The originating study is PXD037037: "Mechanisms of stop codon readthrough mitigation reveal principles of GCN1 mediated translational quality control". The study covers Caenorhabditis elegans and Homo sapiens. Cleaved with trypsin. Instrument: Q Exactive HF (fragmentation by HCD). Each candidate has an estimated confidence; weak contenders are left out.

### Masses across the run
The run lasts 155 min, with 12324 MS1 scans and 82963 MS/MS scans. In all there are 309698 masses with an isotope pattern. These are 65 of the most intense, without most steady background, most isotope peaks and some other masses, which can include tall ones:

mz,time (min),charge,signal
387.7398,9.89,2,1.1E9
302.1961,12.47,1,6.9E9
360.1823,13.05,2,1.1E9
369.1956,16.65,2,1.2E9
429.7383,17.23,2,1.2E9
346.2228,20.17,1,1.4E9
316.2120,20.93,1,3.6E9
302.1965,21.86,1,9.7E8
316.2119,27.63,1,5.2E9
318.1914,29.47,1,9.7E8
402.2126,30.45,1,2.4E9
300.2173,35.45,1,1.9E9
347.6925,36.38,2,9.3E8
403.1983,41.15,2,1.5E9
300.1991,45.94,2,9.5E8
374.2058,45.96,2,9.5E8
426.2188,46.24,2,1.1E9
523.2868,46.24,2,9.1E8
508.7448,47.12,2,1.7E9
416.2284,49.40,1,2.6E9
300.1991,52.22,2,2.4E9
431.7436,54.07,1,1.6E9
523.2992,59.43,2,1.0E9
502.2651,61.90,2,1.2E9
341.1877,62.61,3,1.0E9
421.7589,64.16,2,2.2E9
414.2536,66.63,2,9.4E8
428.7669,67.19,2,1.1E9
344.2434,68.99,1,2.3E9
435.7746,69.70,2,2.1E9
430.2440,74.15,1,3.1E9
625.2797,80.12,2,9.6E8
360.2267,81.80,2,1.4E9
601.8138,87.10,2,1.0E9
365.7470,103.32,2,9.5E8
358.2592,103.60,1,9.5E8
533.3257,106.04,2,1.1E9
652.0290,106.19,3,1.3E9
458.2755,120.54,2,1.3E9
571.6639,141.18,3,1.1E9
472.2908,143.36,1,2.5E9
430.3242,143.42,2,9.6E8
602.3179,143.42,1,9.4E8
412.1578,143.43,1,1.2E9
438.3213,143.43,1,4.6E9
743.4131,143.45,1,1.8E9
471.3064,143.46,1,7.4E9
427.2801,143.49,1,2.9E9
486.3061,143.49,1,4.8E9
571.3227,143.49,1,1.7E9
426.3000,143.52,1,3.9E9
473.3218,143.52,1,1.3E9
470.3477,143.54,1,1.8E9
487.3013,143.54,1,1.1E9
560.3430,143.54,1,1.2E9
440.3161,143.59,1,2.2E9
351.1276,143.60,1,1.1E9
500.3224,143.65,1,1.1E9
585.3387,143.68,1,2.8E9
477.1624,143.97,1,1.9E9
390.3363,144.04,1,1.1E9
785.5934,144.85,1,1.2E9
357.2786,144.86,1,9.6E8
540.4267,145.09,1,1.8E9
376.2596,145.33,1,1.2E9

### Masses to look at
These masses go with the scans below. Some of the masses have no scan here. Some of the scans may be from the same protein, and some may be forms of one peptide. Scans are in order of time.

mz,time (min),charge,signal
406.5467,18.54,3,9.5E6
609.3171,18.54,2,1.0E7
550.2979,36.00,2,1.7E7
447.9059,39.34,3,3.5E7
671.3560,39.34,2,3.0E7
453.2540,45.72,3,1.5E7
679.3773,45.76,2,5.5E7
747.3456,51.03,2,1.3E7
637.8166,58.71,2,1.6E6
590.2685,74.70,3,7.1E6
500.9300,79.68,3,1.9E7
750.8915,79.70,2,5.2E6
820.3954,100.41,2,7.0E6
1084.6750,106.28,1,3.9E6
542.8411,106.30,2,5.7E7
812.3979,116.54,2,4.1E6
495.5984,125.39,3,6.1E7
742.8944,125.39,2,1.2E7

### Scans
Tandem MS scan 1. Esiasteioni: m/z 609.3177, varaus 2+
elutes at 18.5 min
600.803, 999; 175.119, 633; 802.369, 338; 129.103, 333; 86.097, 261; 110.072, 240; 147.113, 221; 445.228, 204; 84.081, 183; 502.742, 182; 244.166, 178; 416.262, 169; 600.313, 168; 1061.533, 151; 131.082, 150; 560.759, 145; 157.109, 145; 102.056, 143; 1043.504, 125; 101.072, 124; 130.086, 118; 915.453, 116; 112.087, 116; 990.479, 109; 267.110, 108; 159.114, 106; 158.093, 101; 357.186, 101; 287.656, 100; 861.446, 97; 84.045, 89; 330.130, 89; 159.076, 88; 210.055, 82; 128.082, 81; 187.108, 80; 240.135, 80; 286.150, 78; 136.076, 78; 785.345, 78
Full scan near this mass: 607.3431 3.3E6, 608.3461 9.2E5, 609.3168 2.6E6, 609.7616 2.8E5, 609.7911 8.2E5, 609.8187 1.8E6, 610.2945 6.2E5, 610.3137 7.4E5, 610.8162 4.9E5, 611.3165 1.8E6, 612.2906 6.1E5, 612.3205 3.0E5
Assignments:
- Imm-E-H2O, 84.045
- Imm-L/I, 86.097
- Imm-Q, 101.072
- Imm-E, 102.056
- Imm-R-NH3, 112.087
- internal-AS-CO, 131.082
- y1-H2O, 157.109
- y1-NH3, 158.093
- internal-AS, 159.076
- y1, 175.119
- y2-NH3, 286.150
- b3, 357.186
- y3, 416.262
- p-H2O++, 600.313
- p-NH3++, 600.803
- b8-NH3, 785.345
- b8, 802.369
- y8, 861.446
- b9, 915.453
- y9, 990.479
- b10, 1043.504
- y10, 1061.533
Best match: RAEASSAELQR
Posterior probability: 0.99
Other contenders: nothing close

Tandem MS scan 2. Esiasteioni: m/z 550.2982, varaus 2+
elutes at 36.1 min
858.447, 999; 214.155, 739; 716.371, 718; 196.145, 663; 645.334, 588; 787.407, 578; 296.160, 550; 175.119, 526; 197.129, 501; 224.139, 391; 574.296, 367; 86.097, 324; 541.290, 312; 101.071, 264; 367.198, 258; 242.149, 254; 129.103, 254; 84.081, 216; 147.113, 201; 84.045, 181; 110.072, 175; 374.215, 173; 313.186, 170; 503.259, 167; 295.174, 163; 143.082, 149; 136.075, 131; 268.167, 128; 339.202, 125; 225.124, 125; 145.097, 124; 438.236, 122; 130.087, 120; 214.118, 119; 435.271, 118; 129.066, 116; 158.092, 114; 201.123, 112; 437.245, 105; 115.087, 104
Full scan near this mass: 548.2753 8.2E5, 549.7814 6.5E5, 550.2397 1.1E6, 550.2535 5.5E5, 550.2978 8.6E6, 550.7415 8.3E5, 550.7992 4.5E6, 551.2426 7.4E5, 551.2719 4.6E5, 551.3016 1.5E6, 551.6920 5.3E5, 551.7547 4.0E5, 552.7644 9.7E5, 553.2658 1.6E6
Assignments:
- Imm-E-H2O, 84.045
- Imm-L/I, 86.097
- a1, 101.071
- internal-AA-CO, 115.087
- internal-AA, 143.082
- y1-NH3, 158.092
- y1, 175.119
- internal-AAA, 214.118
- a2, 214.155
- b2-H2O, 224.139
- b2-NH3, 225.124
- b2, 242.149
- b3-H2O, 295.174
- b3-NH3, 296.160
- b3, 313.186
- b4-NH3, 367.198
- y3, 374.215
- b5-NH3, 438.236
- y4, 503.259
- p-H2O++, 541.290
- y5, 574.296
- y6, 645.334
- y7, 716.371
- y8, 787.407
- y9, 858.447
Best match: QLAAAAAEQAR
Posterior probability: 0.99
Other contenders: nothing close

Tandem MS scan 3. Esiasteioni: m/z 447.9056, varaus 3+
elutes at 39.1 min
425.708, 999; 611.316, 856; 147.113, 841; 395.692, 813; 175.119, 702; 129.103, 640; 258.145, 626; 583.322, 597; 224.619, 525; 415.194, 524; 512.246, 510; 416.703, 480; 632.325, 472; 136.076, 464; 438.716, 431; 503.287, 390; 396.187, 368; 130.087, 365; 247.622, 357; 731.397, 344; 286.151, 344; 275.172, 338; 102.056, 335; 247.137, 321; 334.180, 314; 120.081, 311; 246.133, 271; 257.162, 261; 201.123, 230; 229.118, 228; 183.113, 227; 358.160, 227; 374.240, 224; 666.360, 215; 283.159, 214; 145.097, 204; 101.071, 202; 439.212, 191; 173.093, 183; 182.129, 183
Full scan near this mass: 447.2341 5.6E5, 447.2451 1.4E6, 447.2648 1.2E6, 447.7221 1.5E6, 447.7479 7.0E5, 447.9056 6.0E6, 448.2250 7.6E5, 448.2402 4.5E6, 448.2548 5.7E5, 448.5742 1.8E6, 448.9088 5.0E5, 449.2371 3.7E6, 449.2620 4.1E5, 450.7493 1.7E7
Assignments:
- Imm-Q, 101.071
- a1, 102.056
- y1-H2O, 129.103
- y1-NH3, 130.087
- y1, 147.113
- b4-H2O++, 247.622
- y2-H2O, 257.162
- y2-NH3, 258.145
- y2, 275.172
- b2, 286.151
- internal-VEE, 358.160
- y3, 374.240
- b3, 415.194
- y4, 503.287
- b4, 512.246
- a5, 583.322
- b5, 611.316
- y5, 632.325
- y6, 731.397
Best match: EREPVVEEVQK
Posterior probability: 0.99
Other contenders: nothing close

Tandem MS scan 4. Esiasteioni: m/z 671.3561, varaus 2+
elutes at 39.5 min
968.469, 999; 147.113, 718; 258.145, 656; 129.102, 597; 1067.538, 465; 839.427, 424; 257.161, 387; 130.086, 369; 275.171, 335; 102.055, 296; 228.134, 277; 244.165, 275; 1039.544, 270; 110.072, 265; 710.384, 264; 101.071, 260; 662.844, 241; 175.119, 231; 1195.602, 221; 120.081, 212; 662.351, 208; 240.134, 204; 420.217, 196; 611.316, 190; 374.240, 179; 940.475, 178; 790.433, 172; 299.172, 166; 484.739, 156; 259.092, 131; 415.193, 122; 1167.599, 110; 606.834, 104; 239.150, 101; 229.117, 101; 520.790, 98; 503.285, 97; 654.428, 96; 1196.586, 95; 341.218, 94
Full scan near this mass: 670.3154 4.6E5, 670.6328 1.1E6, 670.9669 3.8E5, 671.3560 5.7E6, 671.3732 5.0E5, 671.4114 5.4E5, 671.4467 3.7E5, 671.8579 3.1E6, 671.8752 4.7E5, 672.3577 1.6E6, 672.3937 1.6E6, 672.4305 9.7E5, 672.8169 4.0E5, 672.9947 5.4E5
The same neutral mass as scan 3, in a different charge state and at about the same time. Recurring here: scan 3's b3, b5, y1, y2, y3 and y4.
Assignments:
- Imm-Q, 101.071
- a1, 102.055
- y1-H2O, 129.102
- y1-NH3, 130.086
- y1, 147.113
- internal-VQ, 228.134
- internal-VE, 229.117
- y2-H2O, 257.161
- y2-NH3, 258.145
- internal-EE, 259.092
- y2, 275.171
- y3, 374.240
- b3, 415.193
- b7++, 420.217
- b8++, 484.739
- y4, 503.285
- y10++, 606.834
- b5, 611.316
- p-H2O++, 662.351
- p-NH3++, 662.844
- b6, 710.384
- b7, 839.427
- a8, 940.475
- b8, 968.469
- a9, 1039.544
- b9, 1067.538
- a10, 1167.599
- b10, 1195.602
Best match: EREPVVEEVQK
Posterior probability: 0.99
Other contenders: nothing close

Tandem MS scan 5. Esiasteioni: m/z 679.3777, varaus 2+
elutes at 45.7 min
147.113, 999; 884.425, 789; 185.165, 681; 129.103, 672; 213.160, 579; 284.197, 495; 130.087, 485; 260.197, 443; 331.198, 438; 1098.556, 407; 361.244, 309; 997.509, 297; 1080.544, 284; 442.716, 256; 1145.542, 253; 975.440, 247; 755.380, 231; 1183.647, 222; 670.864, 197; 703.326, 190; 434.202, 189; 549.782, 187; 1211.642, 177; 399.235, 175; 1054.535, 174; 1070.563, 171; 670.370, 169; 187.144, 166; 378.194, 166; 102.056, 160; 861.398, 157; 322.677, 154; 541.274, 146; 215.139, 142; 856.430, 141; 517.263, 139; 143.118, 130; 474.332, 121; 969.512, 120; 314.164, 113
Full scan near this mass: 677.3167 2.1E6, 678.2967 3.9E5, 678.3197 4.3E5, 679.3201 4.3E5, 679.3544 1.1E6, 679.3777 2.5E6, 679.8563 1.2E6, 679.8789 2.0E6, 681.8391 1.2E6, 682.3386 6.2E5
Assignments:
- Imm-E, 102.056
- y1-H2O, 129.103
- y1-NH3, 130.087
- y1, 147.113
- internal-LT-CO, 187.144
- internal-LT, 215.139
- y2, 260.197
- b5++, 314.164
- y3, 361.244
- b6++, 378.194
- b3, 399.235
- b7-NH3++, 434.202
- b7++, 442.716
- y4, 474.332
- b9-NH3++, 541.274
- b9++, 549.782
- p-H2O++, 670.370
- p-NH3++, 670.864
- b6, 755.380
- a7, 856.430
- b7, 884.425
- a8, 969.512
- b8, 997.509
- a9, 1070.563
- b9-H2O, 1080.544
- b9, 1098.556
- a10, 1183.647
- b10, 1211.642
Best match: RIENNQELTLK
Posterior probability: 0.99
Other contenders: nothing close

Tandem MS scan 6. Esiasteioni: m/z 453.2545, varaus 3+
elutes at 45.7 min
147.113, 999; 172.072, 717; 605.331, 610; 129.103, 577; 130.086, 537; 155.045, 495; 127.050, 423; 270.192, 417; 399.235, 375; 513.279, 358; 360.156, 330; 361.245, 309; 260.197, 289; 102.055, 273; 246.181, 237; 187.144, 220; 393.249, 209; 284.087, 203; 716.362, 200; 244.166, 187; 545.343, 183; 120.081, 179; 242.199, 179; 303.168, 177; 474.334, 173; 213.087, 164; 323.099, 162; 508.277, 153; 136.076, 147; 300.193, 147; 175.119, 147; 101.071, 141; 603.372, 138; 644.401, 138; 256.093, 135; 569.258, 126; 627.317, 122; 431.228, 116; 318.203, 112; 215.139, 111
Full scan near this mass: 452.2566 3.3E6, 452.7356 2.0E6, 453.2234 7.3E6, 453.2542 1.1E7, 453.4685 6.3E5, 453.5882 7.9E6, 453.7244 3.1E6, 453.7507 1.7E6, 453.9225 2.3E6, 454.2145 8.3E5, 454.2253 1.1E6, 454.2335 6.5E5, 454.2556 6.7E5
Same neutral mass as scan 5, at another charge and at about the same time. Recurring here: scan 5's b3, y1, y2 and y3.
Assignments:
- Imm-Q, 101.071
- Imm-E, 102.055
- y1-H2O, 129.103
- y1-NH3, 130.086
- y1, 147.113
- a2, 242.199
- y2, 260.197
- b2, 270.192
- y3, 361.245
- b3, 399.235
- b4, 513.279
- y5, 603.372
- b5, 627.317
Best match: RIENNQELTLK
Posterior probability: 0.99
Other contenders: nothing close

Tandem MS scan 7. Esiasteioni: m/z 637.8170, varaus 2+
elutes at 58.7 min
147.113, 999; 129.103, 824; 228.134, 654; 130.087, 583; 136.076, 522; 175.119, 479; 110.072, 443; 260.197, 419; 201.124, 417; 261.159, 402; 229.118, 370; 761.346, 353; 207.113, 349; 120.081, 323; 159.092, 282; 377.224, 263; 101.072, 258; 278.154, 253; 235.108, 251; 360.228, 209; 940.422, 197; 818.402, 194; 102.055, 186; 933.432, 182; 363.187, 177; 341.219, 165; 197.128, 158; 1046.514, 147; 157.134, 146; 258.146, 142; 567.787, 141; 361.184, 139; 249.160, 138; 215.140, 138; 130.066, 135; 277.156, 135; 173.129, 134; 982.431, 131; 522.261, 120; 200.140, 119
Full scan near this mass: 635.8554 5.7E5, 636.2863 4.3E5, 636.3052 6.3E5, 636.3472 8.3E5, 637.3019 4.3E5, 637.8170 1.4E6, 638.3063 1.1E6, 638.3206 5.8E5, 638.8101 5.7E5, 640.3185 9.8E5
Assignments: nothing assigned
Best match: none found

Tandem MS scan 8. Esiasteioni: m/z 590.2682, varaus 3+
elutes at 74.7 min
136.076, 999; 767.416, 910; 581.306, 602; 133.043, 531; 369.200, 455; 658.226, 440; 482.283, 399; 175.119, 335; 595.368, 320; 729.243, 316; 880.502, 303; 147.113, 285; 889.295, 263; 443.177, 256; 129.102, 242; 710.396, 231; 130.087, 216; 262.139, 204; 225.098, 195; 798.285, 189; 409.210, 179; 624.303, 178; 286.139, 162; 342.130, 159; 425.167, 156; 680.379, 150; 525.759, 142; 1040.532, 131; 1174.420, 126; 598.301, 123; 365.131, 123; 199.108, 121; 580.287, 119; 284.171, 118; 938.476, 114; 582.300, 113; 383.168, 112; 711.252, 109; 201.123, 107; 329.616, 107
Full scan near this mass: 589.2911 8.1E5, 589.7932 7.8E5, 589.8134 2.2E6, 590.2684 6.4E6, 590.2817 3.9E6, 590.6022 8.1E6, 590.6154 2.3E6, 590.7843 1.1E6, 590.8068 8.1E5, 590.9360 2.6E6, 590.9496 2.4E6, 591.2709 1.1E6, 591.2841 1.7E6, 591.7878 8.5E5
Assignments:
- Imm-C(cam), 133.043
- y1, 175.119
- b2, 225.098
- internal-LGD, 286.139
- b6++, 329.616
- b7++, 365.131
- y3, 369.200
- b4, 383.168
- y4, 482.283
- y5, 595.368
- b6, 658.226
- y6, 710.396
- b7-H2O, 711.252
- y7, 767.416
- y8, 880.502
- b8, 889.295
- y9, 1040.532
- b11, 1174.420
Best match: HSASC(+57.02)DAC(+57.02)LGDIIGHR
Posterior probability: 0.99
Other contenders: nothing close

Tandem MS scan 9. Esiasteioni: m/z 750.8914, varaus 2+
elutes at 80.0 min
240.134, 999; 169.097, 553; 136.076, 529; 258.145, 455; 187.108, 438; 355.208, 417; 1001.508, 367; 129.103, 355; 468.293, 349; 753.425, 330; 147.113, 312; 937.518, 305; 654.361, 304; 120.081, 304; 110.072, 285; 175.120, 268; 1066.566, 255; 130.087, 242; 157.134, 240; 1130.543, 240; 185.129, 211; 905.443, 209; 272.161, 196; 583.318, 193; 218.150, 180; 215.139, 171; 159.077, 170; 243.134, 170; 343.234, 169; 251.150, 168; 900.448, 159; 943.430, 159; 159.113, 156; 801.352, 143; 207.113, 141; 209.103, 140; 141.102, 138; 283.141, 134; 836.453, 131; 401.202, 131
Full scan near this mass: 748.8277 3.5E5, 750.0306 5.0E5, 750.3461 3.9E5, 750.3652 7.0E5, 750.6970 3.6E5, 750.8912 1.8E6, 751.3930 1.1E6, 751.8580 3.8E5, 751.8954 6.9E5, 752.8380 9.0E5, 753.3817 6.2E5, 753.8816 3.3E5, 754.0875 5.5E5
Assignments:
- Imm-H, 110.072
- y1-H2O, 129.103
- y1-NH3, 130.087
- y1, 147.113
- internal-AL-CO, 157.134
- internal-SA, 159.077
- a2, 159.113
- b2-H2O, 169.097
- internal-AL, 185.129
- b2, 187.108
- internal-HA, 209.103
- internal-LE-CO, 215.139
- y2, 218.150
- b3-H2O, 240.134
- internal-LE, 243.134
- internal-LH, 251.150
- b3, 258.145
- internal-SAL, 272.161
- y3, 355.208
- internal-SALE, 401.202
- y4, 468.293
- y5, 583.318
- y6, 654.361
- y7, 753.425
- y9, 1001.508
- y10, 1130.543
Best match: VSALETM(+15.99)VADLHAK
Posterior probability: 0.99
Other contenders: nothing close

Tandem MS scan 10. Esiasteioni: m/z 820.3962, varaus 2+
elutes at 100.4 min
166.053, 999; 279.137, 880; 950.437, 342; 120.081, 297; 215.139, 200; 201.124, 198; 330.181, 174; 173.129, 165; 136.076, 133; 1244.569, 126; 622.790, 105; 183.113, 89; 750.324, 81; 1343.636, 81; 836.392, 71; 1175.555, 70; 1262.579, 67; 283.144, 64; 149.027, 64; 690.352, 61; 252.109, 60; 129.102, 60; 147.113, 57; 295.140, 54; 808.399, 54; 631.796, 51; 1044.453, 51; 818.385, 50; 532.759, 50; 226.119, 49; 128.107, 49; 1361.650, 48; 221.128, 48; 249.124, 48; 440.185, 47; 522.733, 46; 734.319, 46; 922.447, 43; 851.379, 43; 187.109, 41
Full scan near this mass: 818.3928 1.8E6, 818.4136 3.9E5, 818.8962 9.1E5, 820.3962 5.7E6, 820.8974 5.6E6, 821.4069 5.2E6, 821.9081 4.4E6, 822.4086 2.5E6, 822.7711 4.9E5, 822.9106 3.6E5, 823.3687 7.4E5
Assignments:
- Imm-F, 120.081
- Imm-Y, 136.076
- y1, 166.053
- a2, 173.129
- b2-H2O, 183.113
- internal-SV, 187.109
- b2, 201.124
- y2-CH4SO, 215.139
- internal-TF-CO, 221.128
- internal-PQ, 226.119
- internal-TF, 249.124
- internal-HN, 252.109
- y2, 279.137
- b3-H2O, 330.181
- b11-H2O++, 622.790
- b11++, 631.796
- y6, 690.352
- a7, 808.399
- b7-H2O, 818.385
- b7, 836.392
- a8, 922.447
- b8, 950.437
- b10, 1175.555
- b11-H2O, 1244.569
- b11, 1262.579
- b12-H2O, 1343.636
- b12, 1361.650
Best match: VTFYTSHNPQSVLM(+15.99)
Posterior probability: 0.99
Other contenders: nothing close

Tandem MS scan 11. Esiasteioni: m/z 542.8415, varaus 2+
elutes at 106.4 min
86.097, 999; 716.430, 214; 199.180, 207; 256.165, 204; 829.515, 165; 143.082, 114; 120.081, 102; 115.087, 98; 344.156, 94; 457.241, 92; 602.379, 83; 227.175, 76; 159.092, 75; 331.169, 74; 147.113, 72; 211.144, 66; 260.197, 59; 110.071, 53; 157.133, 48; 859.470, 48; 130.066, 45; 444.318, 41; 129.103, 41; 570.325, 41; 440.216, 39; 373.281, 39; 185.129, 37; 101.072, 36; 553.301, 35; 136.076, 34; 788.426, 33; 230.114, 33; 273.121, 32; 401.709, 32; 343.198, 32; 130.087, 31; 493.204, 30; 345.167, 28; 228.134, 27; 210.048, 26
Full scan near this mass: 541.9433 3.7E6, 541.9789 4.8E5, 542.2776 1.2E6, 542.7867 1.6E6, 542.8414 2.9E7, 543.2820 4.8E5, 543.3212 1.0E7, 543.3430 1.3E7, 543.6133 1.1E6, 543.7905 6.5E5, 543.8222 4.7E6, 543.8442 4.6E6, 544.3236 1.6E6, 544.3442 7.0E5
Assignments:
- Imm-L/I, 86.097
- a2, 115.087
- y1-H2O, 129.103
- y1-NH3, 130.087
- b2, 143.082
- y1, 147.113
- internal-AI-CO, 157.133
- internal-AI, 185.129
- internal-II-CO, 199.180
- internal-II, 227.175
- internal-IN, 228.134
- internal-SAA, 230.114
- b3, 256.165
- y2, 260.197
- internal-NSA, 273.121
- internal-SAAL, 343.198
- internal-NSAA, 344.156
- y3, 373.281
- y4, 444.318
- b6-NH3, 553.301
- b6, 570.325
- y7, 716.430
- y8, 829.515
Best match: AAIINSAALLK
Posterior probability: 0.99
Other contenders: nothing close

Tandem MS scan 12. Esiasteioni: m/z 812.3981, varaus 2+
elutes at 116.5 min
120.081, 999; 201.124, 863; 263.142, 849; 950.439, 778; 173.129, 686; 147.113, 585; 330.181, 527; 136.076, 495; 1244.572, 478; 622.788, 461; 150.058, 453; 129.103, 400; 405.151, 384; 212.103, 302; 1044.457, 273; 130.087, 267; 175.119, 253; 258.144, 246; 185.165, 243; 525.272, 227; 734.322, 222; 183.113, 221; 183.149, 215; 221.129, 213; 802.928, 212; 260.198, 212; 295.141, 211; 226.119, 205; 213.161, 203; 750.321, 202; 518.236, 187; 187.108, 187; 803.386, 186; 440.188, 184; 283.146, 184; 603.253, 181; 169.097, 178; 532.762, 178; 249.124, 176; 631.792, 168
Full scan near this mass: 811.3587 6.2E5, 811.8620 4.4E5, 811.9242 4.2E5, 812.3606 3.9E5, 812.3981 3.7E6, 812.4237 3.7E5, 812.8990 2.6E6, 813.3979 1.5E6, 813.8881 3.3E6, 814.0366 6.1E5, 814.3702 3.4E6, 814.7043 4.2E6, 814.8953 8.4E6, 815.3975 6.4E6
Relative to scan 10, this peptide measures about 16.00 Da lighter. Recurring here: that scan's b2, b8 and b11++. Moved by the same mass: scan 10's y1 to 150.058, y2 to 263.142.
Assignments:
- Imm-F, 120.081
- Imm-Y, 136.076
- y1, 150.058
- internal-SV-H2O, 169.097
- a2, 173.129
- b2-H2O, 183.113
- internal-VL-CO, 185.165
- internal-SV, 187.108
- b2, 201.124
- internal-NP, 212.103
- internal-VL, 213.161
- internal-TF-CO, 221.129
- internal-PQ, 226.119
- internal-TF, 249.124
- y2, 263.142
- b3-H2O, 330.181
- internal-TSHN, 440.188
- b11-H2O++, 622.788
- b11++, 631.792
- p-H2O++, 803.386
- b8, 950.439
- b11-H2O, 1244.572
Best match: VTFYTSHNPQSVLM
Posterior probability: 0.90
Other contenders: nothing close

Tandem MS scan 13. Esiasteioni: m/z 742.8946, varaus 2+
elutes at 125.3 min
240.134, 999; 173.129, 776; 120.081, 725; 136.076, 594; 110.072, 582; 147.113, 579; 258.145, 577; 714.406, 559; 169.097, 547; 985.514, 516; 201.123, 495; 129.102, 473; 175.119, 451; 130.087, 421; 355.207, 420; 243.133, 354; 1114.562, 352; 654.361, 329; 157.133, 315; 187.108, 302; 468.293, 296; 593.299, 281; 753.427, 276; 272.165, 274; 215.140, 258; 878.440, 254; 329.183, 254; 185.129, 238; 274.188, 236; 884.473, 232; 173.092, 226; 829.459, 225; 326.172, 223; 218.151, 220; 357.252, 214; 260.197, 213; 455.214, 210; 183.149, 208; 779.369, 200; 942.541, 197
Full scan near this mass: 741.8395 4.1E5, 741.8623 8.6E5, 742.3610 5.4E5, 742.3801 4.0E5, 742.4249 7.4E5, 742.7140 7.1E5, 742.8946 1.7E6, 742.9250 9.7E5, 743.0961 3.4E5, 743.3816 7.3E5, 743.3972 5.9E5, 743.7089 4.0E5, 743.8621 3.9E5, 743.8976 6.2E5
Relative to scan 9, this peptide measures about 15.99 Da lighter. Shared peaks include that scan's b2, b3, y1, y2, y3, y4, y6 and y7. Shifted by that mass: scan 9's y9 to 985.514, y10 to 1114.562.
Assignments:
- Imm-H, 110.072
- y1-H2O, 129.102
- y1-NH3, 130.087
- y1, 147.113
- internal-AL-CO, 157.133
- b2-H2O, 169.097
- internal-AL, 185.129
- b2, 187.108
- y2-NH3, 201.123
- internal-LE-CO, 215.140
- y2, 218.151
- b3-H2O, 240.134
- internal-LE, 243.133
- b3, 258.145
- y3, 355.207
- y4, 468.293
- y6, 654.361
- y7, 753.427
- y8, 884.473
- y9, 985.514
- y10, 1114.562
Best match: VSALETMVADLHAK
Posterior probability: 0.99
Other contenders: nothing close

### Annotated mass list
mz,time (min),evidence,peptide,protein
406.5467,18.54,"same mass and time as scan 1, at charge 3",RAEASSAELQR,sqst-1
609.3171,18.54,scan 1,RAEASSAELQR,sqst-1
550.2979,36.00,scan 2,QLAAAAAEQAR,sqst-1
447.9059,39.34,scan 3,EREPVVEEVQK,sqst-1
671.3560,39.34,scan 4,EREPVVEEVQK,sqst-1
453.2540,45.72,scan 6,RIENNQELTLK,sqst-1
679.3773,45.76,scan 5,RIENNQELTLK,sqst-1
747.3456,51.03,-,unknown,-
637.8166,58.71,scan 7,unknown,-
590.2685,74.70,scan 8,HSASC(+57.02)DAC(+57.02)LGDIIGHR,sqst-1
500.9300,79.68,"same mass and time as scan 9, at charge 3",VSALETM(+15.99)VADLHAK,sqst-1
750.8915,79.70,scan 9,VSALETM(+15.99)VADLHAK,sqst-1
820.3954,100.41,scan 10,VTFYTSHNPQSVLM(+15.99),sqst-1
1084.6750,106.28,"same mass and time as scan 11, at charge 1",AAIINSAALLK,sqst-1
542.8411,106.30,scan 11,AAIINSAALLK,sqst-1
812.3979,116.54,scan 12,VTFYTSHNPQSVLM,sqst-1
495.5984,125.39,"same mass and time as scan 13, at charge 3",VSALETMVADLHAK,sqst-1
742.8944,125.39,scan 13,VSALETMVADLHAK,sqst-1

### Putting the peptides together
- Scans 1, 2, 3, 4, 5, 6, 8, 9, 10, 11, 12 and 13: 8 peptides of ZZ-type domain-containing protein (sqst-1, Q22436). These scans cover residues 15-28, 127-137, 149-173, 180-195, 333-343, 443-453 and 461-471 of its 693 residues.